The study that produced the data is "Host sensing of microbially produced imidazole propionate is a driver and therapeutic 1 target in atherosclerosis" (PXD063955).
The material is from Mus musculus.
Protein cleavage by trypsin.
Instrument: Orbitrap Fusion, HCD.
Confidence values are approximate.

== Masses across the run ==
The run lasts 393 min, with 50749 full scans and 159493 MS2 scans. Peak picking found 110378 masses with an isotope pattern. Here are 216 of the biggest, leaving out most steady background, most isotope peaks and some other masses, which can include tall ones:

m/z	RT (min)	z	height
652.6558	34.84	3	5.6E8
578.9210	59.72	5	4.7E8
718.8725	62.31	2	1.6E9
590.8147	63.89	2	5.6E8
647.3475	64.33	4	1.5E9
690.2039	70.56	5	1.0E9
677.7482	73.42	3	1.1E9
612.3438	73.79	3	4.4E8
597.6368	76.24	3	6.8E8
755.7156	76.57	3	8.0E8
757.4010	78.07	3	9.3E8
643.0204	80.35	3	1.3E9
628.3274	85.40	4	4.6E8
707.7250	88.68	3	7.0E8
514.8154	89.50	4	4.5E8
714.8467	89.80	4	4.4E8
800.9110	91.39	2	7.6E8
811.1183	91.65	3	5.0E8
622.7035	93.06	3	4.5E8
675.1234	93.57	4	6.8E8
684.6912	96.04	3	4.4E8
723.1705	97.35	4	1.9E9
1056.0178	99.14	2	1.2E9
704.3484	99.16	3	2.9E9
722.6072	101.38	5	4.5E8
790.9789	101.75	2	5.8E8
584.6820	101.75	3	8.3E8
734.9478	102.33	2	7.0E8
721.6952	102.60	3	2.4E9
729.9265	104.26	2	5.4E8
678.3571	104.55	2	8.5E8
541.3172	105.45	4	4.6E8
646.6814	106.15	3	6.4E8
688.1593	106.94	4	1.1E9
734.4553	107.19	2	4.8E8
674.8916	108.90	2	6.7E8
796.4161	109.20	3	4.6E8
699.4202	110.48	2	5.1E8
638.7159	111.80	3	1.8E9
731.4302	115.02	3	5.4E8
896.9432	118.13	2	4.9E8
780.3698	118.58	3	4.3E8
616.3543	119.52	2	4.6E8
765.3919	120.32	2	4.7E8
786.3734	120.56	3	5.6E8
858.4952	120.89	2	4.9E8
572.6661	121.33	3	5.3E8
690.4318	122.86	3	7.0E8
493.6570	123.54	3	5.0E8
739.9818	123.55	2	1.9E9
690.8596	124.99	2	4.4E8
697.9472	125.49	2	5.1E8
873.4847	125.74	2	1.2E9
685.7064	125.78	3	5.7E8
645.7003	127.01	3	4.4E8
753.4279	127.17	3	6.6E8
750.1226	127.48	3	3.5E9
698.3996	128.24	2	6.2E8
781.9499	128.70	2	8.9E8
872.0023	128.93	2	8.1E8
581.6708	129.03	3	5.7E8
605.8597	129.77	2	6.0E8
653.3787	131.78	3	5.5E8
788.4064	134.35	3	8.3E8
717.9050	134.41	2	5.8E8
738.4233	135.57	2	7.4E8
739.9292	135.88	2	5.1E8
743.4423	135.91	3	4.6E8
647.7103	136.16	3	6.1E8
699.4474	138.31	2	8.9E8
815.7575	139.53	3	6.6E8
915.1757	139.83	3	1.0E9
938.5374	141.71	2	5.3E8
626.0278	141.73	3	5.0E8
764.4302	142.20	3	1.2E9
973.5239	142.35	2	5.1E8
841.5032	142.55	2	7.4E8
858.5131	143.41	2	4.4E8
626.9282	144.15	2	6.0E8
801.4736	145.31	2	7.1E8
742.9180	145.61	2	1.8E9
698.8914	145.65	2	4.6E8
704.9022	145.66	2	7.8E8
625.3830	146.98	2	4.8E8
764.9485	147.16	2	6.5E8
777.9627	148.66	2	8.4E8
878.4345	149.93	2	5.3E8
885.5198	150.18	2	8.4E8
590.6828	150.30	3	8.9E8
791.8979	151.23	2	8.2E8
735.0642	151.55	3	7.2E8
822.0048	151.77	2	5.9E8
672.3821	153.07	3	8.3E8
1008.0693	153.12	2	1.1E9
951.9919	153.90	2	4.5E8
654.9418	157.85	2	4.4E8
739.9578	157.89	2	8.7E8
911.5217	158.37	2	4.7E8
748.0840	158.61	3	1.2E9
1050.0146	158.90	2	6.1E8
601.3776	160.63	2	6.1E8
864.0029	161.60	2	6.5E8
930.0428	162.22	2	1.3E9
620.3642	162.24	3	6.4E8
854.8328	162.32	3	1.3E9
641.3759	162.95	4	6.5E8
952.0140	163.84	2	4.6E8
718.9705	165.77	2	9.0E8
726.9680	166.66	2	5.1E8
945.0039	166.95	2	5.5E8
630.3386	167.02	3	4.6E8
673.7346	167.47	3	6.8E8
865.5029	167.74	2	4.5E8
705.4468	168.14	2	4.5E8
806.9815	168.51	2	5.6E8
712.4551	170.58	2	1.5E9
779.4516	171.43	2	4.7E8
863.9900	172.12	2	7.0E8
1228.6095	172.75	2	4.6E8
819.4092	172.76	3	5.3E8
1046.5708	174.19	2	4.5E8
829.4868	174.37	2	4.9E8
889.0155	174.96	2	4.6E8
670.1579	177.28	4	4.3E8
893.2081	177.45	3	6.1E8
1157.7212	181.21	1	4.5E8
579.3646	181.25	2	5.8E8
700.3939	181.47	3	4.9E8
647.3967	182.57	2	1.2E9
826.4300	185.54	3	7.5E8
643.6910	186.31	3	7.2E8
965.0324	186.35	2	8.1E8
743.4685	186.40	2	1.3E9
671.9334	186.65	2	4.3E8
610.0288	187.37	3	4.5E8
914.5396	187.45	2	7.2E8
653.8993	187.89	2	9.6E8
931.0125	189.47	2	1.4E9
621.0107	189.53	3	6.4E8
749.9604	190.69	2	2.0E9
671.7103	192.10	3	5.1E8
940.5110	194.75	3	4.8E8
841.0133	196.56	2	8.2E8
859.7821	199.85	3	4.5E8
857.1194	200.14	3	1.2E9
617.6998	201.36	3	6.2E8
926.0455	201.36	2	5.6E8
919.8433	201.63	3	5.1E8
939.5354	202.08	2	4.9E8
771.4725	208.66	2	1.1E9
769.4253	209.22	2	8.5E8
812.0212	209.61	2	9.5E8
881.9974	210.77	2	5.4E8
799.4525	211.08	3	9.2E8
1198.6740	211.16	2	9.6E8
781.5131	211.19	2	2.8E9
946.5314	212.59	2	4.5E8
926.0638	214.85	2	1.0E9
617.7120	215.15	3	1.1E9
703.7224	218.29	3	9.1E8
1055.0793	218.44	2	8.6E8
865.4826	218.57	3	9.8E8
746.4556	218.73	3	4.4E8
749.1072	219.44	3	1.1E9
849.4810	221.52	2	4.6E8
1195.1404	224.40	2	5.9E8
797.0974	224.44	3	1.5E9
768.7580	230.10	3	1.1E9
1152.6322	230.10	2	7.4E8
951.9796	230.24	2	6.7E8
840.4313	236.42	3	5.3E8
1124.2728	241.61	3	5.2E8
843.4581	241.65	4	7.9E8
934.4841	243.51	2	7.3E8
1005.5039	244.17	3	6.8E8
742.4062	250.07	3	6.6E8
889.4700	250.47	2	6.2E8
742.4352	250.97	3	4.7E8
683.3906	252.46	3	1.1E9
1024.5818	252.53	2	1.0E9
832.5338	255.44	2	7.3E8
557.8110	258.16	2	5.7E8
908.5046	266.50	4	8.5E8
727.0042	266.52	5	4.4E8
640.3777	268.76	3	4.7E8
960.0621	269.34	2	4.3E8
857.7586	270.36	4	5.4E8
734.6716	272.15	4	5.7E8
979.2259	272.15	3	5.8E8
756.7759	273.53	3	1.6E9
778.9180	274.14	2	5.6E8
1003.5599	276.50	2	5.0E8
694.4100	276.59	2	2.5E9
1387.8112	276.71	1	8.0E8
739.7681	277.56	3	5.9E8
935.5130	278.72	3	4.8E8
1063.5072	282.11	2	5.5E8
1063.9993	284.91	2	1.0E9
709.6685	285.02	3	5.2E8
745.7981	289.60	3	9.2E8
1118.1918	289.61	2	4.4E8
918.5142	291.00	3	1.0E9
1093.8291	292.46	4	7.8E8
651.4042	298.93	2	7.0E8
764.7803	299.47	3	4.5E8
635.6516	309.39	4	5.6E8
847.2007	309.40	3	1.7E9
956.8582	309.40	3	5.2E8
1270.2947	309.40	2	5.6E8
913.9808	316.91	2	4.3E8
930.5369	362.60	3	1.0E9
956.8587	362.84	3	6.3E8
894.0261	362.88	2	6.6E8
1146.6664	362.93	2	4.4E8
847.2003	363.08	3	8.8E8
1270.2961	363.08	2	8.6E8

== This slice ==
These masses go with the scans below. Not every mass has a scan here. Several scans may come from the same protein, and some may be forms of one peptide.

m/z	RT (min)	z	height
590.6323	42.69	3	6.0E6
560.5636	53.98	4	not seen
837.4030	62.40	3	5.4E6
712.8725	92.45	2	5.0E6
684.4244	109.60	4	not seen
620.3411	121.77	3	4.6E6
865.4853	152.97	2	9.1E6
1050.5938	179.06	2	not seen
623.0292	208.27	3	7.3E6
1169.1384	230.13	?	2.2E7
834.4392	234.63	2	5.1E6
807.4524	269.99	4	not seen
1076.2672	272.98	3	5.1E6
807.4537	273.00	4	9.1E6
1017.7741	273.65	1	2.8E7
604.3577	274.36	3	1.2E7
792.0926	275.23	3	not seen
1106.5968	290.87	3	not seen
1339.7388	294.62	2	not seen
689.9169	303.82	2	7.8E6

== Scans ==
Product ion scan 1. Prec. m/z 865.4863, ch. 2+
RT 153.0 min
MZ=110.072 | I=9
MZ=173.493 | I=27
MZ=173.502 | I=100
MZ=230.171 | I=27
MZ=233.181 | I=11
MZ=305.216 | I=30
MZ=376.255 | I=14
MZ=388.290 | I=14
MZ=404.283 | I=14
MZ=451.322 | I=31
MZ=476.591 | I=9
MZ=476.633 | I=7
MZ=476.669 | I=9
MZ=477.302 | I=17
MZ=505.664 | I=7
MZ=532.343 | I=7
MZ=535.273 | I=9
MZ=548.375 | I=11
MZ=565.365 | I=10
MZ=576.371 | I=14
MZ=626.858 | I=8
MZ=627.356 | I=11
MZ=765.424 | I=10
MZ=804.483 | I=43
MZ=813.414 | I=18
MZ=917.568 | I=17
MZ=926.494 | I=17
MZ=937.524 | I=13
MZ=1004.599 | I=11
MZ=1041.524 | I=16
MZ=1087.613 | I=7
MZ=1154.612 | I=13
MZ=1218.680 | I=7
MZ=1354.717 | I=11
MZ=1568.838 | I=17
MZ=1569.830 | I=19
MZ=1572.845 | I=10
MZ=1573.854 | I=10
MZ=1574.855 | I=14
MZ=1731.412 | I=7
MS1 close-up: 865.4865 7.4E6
Possible peptides:
#1 [TMTpro]-ATVLDLSC[Carbamidomethyl]N[Deamidated]K[TMTpro]	highly likely
Ions assigned:
mz,ion
305.216,intact tag
376.255,b1
451.322,y1
477.302,b2
548.375,a3
576.371,b3
804.483,b5
813.414,y4
917.568,b6
926.494,y5
1004.599,b7
1041.524,y6
1154.612,y7
1354.717,y9

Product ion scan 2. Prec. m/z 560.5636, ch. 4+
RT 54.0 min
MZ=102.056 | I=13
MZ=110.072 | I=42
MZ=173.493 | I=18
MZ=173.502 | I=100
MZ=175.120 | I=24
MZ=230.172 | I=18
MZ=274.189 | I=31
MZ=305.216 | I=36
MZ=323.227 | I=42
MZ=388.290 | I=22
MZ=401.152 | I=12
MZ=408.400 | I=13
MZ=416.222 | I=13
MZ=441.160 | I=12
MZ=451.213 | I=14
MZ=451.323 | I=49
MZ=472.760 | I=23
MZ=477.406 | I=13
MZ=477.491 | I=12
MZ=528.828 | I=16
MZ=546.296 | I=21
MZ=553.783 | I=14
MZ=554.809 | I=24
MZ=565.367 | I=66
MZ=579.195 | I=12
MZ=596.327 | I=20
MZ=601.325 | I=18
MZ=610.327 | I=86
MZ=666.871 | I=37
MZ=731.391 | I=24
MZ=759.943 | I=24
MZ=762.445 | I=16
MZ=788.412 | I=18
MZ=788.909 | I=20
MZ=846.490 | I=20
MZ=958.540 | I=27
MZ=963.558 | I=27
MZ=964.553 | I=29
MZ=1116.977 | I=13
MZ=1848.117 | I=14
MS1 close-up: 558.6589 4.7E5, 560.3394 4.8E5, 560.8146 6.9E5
Possible peptides:
#1 [TMTpro]-IQSSHSFQLENVNK[TMTpro]	almost certain
Ions assigned:
mz,ion
102.056,immonium E
110.072,immonium H
305.216,intact tag
451.323,y1
472.760,b6²⁺
546.296,b7²⁺
565.367,y2
601.325,b8-H2O²⁺
610.327,b8²⁺
666.871,b9²⁺
731.391,b10²⁺
788.412,b11²⁺
788.909,b11²⁺+i

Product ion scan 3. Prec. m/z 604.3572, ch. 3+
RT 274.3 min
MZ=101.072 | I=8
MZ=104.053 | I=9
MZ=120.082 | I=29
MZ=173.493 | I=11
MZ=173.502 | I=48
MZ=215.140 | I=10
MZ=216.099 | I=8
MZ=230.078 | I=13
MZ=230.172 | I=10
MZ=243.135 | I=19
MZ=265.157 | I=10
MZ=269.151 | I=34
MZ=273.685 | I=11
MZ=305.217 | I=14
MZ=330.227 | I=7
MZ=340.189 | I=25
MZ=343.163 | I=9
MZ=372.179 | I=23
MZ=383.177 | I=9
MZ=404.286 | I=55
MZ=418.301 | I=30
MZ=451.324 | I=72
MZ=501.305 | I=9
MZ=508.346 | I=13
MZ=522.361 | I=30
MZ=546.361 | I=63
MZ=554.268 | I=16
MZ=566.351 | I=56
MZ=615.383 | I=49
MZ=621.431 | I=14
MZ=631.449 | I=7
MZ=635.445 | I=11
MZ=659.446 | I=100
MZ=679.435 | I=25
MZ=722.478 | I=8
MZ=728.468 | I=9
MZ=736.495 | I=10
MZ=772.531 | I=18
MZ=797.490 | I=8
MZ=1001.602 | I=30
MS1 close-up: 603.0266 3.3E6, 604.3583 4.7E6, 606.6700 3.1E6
Possible peptides:
#1 [TMTpro]-LQLIEELC[Carbamidomethyl]GK[TMTpro]	highly likely
Ions assigned:
mz,ion
101.072,immonium Q
305.217,intact tag
372.179,int IEE
418.301,b1
451.324,y1
508.346,y2
546.361,b2
631.449,a3
659.446,b3
772.531,b4

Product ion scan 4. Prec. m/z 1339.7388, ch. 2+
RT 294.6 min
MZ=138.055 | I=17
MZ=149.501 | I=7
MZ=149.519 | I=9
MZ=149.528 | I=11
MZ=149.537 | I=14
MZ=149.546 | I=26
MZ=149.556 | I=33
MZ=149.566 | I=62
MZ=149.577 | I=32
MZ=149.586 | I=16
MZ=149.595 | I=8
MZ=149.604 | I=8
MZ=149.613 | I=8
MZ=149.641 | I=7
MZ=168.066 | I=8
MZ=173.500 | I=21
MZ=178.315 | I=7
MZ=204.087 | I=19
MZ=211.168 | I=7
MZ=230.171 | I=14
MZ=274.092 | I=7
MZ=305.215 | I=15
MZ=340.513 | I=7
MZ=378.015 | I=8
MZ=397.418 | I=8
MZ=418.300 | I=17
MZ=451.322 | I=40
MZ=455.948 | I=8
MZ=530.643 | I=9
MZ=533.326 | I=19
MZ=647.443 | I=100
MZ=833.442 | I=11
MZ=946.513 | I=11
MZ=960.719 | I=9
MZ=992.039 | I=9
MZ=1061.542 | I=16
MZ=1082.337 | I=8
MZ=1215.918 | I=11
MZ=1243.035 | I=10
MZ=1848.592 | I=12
Possible peptides:
#1 [TMTpro]-LDGNELDLSLSDLNEVPVK[TMTpro]	highly likely
Ions assigned:
mz,ion
305.215,intact tag
418.300,b1
451.322,y1
533.326,b2
647.443,y3
833.442,b5
946.513,b6
1061.542,b7

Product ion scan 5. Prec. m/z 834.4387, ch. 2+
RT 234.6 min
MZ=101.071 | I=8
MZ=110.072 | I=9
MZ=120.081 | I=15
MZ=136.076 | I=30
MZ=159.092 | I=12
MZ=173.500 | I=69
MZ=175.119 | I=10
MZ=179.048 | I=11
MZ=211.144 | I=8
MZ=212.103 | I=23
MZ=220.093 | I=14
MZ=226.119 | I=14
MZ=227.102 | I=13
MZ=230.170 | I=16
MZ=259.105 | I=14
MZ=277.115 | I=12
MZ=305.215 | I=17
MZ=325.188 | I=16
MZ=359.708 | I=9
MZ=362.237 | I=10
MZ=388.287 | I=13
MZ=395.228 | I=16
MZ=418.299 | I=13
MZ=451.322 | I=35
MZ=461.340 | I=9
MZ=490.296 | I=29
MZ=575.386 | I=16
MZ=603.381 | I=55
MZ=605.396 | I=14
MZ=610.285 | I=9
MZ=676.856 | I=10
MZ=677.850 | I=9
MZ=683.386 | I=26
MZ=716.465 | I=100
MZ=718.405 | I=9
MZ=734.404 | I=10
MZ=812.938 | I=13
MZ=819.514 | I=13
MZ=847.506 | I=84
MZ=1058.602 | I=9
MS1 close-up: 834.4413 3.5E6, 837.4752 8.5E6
Possible peptides:
#1 [TMTpro]-GQILMPNIGYGSN	almost certain
Ions assigned:
mz,ion
101.071,immonium Q
136.076,immonium Y
212.103,int PN
220.093,y2
259.105,y3-H2O
277.115,y3
305.215,intact tag
325.188,int PNI
362.237,b1
490.296,b2
575.386,a3
603.381,b3
610.285,y6
716.465,b4
819.514,a5
847.506,b5
1058.602,b7

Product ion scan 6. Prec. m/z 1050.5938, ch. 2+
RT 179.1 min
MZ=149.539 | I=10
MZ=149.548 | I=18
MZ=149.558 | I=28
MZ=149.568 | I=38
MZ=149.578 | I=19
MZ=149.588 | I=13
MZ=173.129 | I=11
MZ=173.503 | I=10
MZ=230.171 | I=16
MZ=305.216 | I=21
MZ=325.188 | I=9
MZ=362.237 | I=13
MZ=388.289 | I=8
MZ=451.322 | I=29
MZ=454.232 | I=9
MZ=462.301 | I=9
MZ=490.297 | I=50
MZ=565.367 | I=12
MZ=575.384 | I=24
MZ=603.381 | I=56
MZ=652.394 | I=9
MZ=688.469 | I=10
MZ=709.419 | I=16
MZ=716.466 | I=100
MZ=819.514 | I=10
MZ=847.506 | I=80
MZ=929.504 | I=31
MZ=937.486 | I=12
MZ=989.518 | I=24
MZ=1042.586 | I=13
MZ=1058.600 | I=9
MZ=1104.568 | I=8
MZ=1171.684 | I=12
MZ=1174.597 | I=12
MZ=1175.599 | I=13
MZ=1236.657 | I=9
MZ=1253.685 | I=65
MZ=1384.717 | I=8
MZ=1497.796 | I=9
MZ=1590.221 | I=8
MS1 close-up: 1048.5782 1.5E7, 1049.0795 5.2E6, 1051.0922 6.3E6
Compared with scan 5, this peptide measures about 432.31 Da heavier. The peaks in common include that scan's b1, b2, b3, b4, b5 and b7. Moved by the same mass: that scan's y2 to 652.394 (y3 here), y3 to 709.419 (y4 here), y6 to 1042.586 (y7 here).
Possible peptides:
#1 [TMTpro]-GQILMPNIGYGSNK[TMTpro]	almost certain
Ions assigned:
mz,ion
305.216,intact tag
325.188,int PNI
362.237,b1
451.322,y1
462.301,a2
490.297,b2
565.367,y2
575.384,a3
603.381,b3
652.394,y3
688.469,a4
709.419,y4
716.466,b4
819.514,a5
847.506,b5
929.504,y6
1042.586,y7
1058.600,b7
1171.684,b8
1236.657,y9-NH3
1253.685,y9
1384.717,y10

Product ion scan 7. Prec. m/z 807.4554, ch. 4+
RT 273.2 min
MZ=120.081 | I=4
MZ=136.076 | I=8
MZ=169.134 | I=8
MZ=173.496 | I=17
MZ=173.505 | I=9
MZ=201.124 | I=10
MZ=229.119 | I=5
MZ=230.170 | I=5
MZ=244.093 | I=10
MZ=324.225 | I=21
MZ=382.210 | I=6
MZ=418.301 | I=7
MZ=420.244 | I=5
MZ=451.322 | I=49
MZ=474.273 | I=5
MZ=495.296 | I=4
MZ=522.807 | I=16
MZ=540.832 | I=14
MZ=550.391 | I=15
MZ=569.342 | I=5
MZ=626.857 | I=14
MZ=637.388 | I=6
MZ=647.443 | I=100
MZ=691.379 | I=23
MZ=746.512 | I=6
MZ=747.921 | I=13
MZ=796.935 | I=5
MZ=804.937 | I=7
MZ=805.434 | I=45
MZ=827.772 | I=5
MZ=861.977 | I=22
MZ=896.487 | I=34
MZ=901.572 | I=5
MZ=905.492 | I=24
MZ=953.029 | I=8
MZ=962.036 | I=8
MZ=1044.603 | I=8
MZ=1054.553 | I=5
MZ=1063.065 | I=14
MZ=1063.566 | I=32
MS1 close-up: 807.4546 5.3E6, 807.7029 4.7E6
Possible peptides:
#1 [TMTpro]-DK[TMTpro]LDGN[Deamidated]ELDLSLSDLNEVPVK[TMTpro]	almost certain
Ions assigned:
mz,ion
201.124,int LS
229.119,int LD
244.093,int NE
324.225,y3²⁺
420.244,b1
451.322,y1
540.832,b4²⁺
550.391,y2
569.342,b5²⁺
626.857,b6²⁺
647.443,y3
691.379,b7²⁺
746.512,y4
747.921,b8²⁺
805.434,b9²⁺
861.977,b10²⁺
896.487,b11-H2O²⁺
905.492,b11²⁺
953.029,b12-H2O²⁺
962.036,b12²⁺
1054.553,b14-NH3²⁺
1063.065,b14²⁺
1063.566,b14²⁺+i

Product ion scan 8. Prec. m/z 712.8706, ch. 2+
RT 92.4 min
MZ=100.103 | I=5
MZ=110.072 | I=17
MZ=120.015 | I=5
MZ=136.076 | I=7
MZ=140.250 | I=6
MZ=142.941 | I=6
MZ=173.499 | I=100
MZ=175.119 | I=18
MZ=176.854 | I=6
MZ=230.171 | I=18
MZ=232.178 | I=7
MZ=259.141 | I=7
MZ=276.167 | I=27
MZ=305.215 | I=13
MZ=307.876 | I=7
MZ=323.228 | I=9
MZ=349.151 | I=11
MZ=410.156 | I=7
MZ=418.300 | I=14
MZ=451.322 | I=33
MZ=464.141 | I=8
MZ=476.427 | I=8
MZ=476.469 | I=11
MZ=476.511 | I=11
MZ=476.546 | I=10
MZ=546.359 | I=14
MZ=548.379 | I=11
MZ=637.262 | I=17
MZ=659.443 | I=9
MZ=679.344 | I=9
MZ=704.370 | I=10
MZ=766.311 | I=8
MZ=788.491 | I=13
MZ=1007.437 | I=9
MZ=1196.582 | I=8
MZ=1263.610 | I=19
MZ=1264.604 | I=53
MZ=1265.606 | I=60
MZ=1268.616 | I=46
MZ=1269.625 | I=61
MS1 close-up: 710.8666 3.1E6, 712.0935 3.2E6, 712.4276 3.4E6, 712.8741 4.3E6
Possible peptides:
#1 [TMTpro]-IQLQ[Deamidated]EM[Oxidation]GER	almost certain
Ions assigned:
mz,ion
175.119,y1
305.215,intact tag
418.300,b1
546.359,b2
637.262,y5
659.443,b3
704.370,parent-NH3²⁺
766.311,y6
788.491,b4

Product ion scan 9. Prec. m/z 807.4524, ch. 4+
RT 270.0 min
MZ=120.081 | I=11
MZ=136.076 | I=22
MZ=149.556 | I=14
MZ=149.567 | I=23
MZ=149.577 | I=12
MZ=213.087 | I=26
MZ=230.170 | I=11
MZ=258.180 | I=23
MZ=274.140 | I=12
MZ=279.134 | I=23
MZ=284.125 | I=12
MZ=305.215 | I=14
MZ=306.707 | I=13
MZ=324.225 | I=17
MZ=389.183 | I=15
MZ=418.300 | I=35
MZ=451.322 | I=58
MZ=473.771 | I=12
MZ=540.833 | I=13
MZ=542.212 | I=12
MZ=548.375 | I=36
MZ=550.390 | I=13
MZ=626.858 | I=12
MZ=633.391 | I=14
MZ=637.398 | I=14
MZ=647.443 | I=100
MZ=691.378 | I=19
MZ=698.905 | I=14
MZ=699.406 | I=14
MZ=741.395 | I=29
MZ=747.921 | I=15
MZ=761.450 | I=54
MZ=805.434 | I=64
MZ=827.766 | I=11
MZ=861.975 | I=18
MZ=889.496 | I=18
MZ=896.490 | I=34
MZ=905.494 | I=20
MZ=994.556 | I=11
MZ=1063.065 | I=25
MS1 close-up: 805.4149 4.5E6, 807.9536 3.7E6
Same precursor as scan 7, but 3 min earlier. The peaks in common include that scan's b9²⁺, b10²⁺, b11²⁺, b14²⁺, y1, y2, y3 and y3²⁺.
Possible peptides:
#1 [TMTpro]-DK[TMTpro]LDGN[Deamidated]ELDLSLSDLNEVPVK[TMTpro]	highly likely
Ions assigned:
mz,ion
305.215,intact tag
324.225,y3²⁺
451.322,y1
540.833,b4²⁺
550.390,y2
626.858,b6²⁺
647.443,y3
691.378,b7²⁺
747.921,b8²⁺
805.434,b9²⁺
861.975,b10²⁺
896.490,b11-H2O²⁺
905.494,b11²⁺
1063.065,b14²⁺

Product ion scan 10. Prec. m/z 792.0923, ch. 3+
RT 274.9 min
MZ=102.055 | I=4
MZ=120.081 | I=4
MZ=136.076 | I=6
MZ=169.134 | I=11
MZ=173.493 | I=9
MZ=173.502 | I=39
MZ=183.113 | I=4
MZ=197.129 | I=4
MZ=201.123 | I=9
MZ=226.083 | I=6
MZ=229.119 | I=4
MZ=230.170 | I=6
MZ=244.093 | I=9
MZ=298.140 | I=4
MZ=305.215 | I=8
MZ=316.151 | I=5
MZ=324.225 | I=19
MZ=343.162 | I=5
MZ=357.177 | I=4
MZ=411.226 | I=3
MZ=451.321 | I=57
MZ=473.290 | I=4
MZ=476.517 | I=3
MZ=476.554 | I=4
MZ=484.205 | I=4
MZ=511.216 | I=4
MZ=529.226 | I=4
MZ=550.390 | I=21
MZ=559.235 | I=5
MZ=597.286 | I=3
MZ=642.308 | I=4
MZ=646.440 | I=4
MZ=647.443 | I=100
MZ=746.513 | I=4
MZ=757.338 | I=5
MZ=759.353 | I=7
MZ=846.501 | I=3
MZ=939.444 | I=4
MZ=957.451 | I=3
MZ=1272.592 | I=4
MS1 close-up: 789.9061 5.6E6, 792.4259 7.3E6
Relative to scan 4, the neutral mass is about 304.21 Da lighter. Recurring here: that scan's y1 and y3. Shifted by that mass: that scan's b2 to 229.119, b5 to 529.226, b6 to 642.308, b7 to 757.338.
Possible peptides:
#1 LDGNELDLSLSDLNEVPVK[TMTpro]	almost certain
Ions assigned:
mz,ion
102.055,immonium E
169.134,int VP-CO
197.129,int VP
201.123,a2
226.083,int NE-H2O
229.119,b2
244.093,int NE
298.140,int DLS-H2O
305.215,intact tag
316.151,int DLS
324.225,y3²⁺
343.162,int DLN
357.177,int NEL
451.321,y1
511.216,b5-H2O
529.226,b5
550.390,y2
642.308,b6
647.443,y3
746.513,y4
757.338,b7
939.444,b9-H2O
957.451,b9
1272.592,b12

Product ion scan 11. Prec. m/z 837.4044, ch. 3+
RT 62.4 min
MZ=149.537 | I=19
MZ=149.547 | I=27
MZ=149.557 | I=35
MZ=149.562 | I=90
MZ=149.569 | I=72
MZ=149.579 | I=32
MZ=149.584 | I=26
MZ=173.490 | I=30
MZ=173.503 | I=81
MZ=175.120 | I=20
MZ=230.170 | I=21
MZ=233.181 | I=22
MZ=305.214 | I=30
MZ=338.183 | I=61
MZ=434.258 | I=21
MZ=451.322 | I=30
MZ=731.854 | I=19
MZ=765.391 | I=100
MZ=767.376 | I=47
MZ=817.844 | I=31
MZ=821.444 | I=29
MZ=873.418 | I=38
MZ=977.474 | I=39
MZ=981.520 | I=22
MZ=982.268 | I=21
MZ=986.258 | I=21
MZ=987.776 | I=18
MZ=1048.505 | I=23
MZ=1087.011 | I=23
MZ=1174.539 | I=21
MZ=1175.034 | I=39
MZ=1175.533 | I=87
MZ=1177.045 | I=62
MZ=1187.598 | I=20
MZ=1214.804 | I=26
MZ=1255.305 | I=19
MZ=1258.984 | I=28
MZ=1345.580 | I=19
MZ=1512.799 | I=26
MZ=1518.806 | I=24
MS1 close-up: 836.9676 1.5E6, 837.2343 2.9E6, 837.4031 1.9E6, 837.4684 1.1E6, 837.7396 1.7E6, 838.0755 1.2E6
Possible peptides:
#1 [TMTpro]-VEEGREEEEAAPDGAVAEYR	highly likely
Ions assigned:
mz,ion
175.120,y1
305.214,intact tag
338.183,y2
731.854,b10²⁺
765.391,y7
767.376,b11²⁺
873.418,b13²⁺
977.474,y9
1048.505,y10
1087.011,b18²⁺

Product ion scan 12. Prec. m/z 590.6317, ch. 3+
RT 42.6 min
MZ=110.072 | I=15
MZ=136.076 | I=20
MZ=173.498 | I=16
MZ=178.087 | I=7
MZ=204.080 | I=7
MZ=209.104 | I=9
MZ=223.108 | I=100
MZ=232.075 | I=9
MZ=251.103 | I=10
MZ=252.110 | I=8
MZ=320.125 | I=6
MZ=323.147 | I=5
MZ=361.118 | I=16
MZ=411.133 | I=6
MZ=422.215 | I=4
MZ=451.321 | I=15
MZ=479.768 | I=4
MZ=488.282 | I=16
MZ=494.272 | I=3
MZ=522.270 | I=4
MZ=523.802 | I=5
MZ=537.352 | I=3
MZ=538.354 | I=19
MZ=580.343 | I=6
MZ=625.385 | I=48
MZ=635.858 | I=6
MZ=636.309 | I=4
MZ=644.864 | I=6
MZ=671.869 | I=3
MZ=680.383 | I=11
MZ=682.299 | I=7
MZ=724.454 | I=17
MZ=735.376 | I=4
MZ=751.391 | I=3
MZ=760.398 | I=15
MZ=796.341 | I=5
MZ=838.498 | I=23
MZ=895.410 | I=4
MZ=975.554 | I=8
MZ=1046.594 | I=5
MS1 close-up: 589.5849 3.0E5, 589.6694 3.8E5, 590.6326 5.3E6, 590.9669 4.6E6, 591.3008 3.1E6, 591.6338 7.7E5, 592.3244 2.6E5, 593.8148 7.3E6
Possible peptides:
#1 SYC[Carbamidomethyl]AEIAHNVSSK[TMTpro]	almost certain
Ions assigned:
mz,ion
110.072,immonium H
136.076,immonium Y
204.080,int C[Carbamidomethyl]A-CO
209.104,int AH
223.108,a2
232.075,int C[Carbamidomethyl]A
251.103,b2
252.110,int HN
323.147,int AHN
361.118,int C[Carbamidomethyl]AE
411.133,b3
422.215,int AHNV
451.321,y1
479.768,y6-NH3²⁺
488.282,y6²⁺
523.802,y7²⁺
538.354,y2
580.343,y8²⁺
625.385,y3
635.858,y9-H2O²⁺
644.864,y9²⁺
671.869,y10-NH3²⁺
680.383,y10²⁺
724.454,y4
751.391,y11-H2O²⁺
760.398,y11²⁺
838.498,y5
975.554,y6
1046.594,y7

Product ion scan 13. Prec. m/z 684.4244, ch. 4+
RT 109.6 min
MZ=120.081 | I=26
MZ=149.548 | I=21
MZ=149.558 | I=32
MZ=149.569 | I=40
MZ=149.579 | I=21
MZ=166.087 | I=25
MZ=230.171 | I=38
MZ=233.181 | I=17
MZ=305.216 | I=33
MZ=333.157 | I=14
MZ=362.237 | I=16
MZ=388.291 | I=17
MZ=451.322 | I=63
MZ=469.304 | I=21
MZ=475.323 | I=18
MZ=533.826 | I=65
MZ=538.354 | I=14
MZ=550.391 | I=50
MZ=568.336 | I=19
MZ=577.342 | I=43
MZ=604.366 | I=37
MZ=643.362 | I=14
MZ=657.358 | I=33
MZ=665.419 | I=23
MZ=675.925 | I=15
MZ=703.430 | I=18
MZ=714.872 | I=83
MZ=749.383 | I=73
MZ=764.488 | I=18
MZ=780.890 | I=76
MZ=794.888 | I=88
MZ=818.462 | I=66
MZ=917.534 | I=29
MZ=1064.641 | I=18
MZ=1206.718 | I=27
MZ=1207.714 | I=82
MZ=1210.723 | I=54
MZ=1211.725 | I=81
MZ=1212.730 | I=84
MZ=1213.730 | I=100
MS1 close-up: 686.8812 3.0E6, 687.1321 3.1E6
Possible peptides: no reliable match

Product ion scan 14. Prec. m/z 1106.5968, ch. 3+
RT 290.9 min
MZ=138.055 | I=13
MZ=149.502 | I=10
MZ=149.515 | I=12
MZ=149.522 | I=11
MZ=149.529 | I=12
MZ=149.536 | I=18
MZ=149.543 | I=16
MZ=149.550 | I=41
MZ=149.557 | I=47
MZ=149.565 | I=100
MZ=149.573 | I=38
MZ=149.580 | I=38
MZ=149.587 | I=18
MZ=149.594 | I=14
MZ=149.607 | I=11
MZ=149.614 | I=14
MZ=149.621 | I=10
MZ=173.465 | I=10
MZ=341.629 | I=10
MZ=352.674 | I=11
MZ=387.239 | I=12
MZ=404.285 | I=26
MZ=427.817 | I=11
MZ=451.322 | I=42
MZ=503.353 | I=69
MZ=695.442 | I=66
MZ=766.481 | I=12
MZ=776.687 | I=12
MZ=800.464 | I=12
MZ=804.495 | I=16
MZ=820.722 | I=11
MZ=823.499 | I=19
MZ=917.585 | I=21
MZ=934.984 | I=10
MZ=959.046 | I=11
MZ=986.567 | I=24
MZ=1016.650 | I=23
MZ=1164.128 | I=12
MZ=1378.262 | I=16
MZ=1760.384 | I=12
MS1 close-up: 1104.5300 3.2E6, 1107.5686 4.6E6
Possible peptides:
#1 [TMTpro]-VVPGFIVQGGDPTGTGTGGESIYGAPFK[TMTpro] as its M+1 isotope	highly likely
Ions assigned:
mz,ion
404.285,b1
451.322,y1
503.353,b2
695.442,y3
766.481,y4
804.495,b5
823.499,y5
917.585,b6
986.567,y6
1016.650,b7

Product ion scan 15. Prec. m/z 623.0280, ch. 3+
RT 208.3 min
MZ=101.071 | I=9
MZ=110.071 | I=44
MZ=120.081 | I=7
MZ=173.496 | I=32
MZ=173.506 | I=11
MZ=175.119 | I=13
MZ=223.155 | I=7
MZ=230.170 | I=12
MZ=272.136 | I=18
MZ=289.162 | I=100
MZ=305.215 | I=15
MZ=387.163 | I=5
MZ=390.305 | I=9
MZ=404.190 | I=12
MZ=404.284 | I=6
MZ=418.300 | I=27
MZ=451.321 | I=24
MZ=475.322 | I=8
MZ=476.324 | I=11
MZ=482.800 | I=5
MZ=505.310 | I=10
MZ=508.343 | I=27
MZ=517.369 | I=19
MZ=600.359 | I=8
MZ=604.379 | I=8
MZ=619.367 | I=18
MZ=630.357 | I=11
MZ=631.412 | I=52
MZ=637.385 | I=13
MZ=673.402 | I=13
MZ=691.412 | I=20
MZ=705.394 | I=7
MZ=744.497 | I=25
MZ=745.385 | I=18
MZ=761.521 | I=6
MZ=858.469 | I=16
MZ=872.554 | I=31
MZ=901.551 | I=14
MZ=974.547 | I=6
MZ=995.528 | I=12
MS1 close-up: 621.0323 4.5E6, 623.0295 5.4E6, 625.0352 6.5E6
Possible peptides:
#1 [TMTpro]-LVNLQHLDLLN[Deamidated]NR	almost certain
Ions assigned:
mz,ion
101.071,immonium Q
110.071,immonium H
175.119,y1
272.136,y2-NH3
289.162,y2
305.215,intact tag
387.163,y3-NH3
390.305,a1
404.190,y3
418.300,b1
505.310,b6²⁺
517.369,b2
619.367,b8²⁺
630.357,y5
631.412,b3
744.497,b4
745.385,y6
858.469,y7
872.554,b5
995.528,y8

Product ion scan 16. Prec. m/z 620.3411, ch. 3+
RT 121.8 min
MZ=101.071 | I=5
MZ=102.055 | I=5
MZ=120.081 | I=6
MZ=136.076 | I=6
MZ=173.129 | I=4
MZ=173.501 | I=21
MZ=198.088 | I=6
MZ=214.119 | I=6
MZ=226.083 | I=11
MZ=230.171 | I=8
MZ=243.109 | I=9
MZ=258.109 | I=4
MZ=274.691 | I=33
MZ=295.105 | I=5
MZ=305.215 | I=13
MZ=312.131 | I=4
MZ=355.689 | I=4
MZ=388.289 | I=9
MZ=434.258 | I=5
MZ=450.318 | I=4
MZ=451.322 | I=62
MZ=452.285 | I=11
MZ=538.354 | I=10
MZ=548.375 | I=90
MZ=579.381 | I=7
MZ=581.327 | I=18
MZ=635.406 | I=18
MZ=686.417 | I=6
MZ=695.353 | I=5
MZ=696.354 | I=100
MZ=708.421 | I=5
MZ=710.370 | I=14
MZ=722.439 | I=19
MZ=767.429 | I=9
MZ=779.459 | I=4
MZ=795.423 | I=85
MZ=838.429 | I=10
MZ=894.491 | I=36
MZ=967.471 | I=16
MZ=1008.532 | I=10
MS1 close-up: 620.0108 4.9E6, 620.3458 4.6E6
Possible peptides:
#1 [TMTpro]-EFEQELAEQK[TMTpro]	almost certain
Ions assigned:
mz,ion
101.071,immonium Q
102.055,immonium E
120.081,immonium F
305.215,intact tag
434.258,b1
451.322,y1
579.381,y2
581.327,b2
708.421,y3
710.370,b3
779.459,y4
838.429,b4
967.471,b5
Likely also present: [TMTpro]-FEDVVNQSSPK[TMTpro] [z=3] - y2 548.375, y3 635.406, b3 696.354, y4 722.439, b4 795.423, b5 894.491, b6 1008.532

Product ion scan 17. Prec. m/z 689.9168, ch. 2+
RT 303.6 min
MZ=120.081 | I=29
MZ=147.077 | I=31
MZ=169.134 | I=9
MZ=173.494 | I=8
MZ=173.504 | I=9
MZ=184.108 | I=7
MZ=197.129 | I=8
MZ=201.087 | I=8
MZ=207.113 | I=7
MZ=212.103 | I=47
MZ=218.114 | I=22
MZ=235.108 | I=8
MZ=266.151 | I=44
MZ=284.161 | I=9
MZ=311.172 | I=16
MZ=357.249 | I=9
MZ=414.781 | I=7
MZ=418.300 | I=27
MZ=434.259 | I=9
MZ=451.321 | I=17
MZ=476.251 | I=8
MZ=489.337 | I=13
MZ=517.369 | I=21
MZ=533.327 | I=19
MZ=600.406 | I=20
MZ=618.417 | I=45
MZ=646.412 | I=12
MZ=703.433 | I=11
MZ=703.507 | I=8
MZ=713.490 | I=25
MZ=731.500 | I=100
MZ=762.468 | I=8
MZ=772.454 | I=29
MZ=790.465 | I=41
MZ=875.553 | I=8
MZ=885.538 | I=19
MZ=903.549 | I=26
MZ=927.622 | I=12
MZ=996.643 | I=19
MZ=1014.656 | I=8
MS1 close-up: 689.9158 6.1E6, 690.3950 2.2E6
Possible peptides:
#1 [TMTpro]-LVTLPVSFAQ	almost certain
Ions assigned:
mz,ion
120.081,immonium F
147.077,y1
169.134,int PV-CO
197.129,int PV
201.087,y2-NH3
207.113,int SF-CO
218.114,y2
235.108,int SF
266.151,int PVS-H2O
284.161,int PVS
418.300,b1
517.369,b2
600.406,b3-H2O
618.417,b3
703.507,a4
713.490,b4-H2O
731.500,b4
927.622,b6
996.643,b7-H2O
1014.656,b7

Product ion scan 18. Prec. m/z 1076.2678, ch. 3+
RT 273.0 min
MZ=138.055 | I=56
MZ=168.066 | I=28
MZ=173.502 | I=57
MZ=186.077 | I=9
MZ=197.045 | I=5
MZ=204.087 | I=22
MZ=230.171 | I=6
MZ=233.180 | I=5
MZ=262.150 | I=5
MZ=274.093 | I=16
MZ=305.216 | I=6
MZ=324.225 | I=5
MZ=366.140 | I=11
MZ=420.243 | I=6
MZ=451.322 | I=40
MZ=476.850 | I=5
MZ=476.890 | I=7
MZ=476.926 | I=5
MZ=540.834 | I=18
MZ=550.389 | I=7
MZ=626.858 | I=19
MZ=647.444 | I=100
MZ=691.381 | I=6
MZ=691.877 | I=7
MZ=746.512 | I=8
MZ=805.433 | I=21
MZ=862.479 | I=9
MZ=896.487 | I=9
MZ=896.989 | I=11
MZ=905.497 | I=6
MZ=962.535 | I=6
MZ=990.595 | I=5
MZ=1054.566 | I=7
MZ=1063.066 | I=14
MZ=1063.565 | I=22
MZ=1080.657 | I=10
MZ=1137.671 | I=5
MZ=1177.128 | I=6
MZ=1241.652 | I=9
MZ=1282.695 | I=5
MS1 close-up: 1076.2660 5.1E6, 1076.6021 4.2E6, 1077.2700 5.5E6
The same neutral mass as scan 9, at another charge, but 3 min later. Recurring here: scan 9's b7²⁺, b9²⁺, b11²⁺, b14²⁺, y1, y2, y3 and y3²⁺.
Possible peptides:
#1 [TMTpro]-DK[TMTpro]LDGN[Deamidated]ELDLSLSDLNEVPVK[TMTpro]	almost certain
Ions assigned:
mz,ion
305.216,intact tag
324.225,y3²⁺
420.243,b1
451.322,y1
540.834,b4²⁺
550.389,y2
626.858,b6²⁺
647.444,y3
691.381,b7²⁺
691.877,b7²⁺+i
746.512,y4
805.433,b9²⁺
896.487,b11-H2O²⁺
896.989,b11-NH3²⁺
905.497,b11²⁺
1063.066,b14²⁺
1063.565,b14²⁺+i
1080.657,b4
1137.671,b5

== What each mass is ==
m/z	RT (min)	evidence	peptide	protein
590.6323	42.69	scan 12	SYC[Carbamidomethyl]AEIAHNVSSK[TMTpro]	Rpl32
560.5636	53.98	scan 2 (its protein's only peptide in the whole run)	[TMTpro]-IQSSHSFQLENVNK[TMTpro]	Golm1 (rests on one peptide)
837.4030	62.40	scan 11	[TMTpro]-VEEGREEEEAAPDGAVAEYR	Cwc27
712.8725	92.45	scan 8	[TMTpro]-IQLQ[Deamidated]EM[Oxidation]GER	Syne1
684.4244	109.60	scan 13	unknown	-
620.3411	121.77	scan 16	[TMTpro]-EFEQELAEQK[TMTpro]	Syne1
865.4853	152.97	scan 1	[TMTpro]-ATVLDLSC[Carbamidomethyl]N[Deamidated]K[TMTpro]	Lrrc59
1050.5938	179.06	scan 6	[TMTpro]-GQILMPNIGYGSNK[TMTpro]	Rpl32
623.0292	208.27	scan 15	[TMTpro]-LVNLQHLDLLN[Deamidated]NR	Lrrc59
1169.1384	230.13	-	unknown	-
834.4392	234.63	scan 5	[TMTpro]-GQILMPNIGYGSN	Rpl32
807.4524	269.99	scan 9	[TMTpro]-DK[TMTpro]LDGN[Deamidated]ELDLSLSDLNEVPVK[TMTpro]	Lrrc59
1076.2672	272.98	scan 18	[TMTpro]-DK[TMTpro]LDGN[Deamidated]ELDLSLSDLNEVPVK[TMTpro]	Lrrc59
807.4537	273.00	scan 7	[TMTpro]-DK[TMTpro]LDGN[Deamidated]ELDLSLSDLNEVPVK[TMTpro]	Lrrc59
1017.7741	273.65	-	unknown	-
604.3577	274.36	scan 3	[TMTpro]-LQLIEELC[Carbamidomethyl]GK[TMTpro]	Syne1
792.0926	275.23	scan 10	LDGNELDLSLSDLNEVPVK[TMTpro]	Lrrc59
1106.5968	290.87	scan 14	[TMTpro]-VVPGFIVQGGDPTGTGTGGESIYGAPFK[TMTpro] as its M+1 isotope	Cwc27
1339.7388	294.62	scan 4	[TMTpro]-LDGNELDLSLSDLNEVPVK[TMTpro]	Lrrc59
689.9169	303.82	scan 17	[TMTpro]-LVTLPVSFAQ	Lrrc59

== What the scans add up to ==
- Scans 1, 4, 7, 9, 10, 15, 17 and 18: 5 peptides of Leucine-rich repeat-containing protein 59 (Lrrc59, Q922Q8). These scans cover residues 13-33, 41-50 and 84-106 of its 307 residues.
- Scans 3, 8 and 16: 3 peptides of Nesprin-1 (Syne1, Q6ZWR6). These scans cover residues 1078-1087, 6245-6254 and 7837-7845 of its 8799 residues.
- Scans 5, 6 and 12: 3 peptides of Large ribosomal subunit protein eL32 (Rpl32, P62911). These scans cover residues 51-64 and 94-106 of its 135 residues.
- Scans 11 and 14: 2 peptides of Spliceosome-associated protein CWC27 homolog (Cwc27, Q3TKY6). These scans cover residues 57-84 and 339-358 of its 469 residues.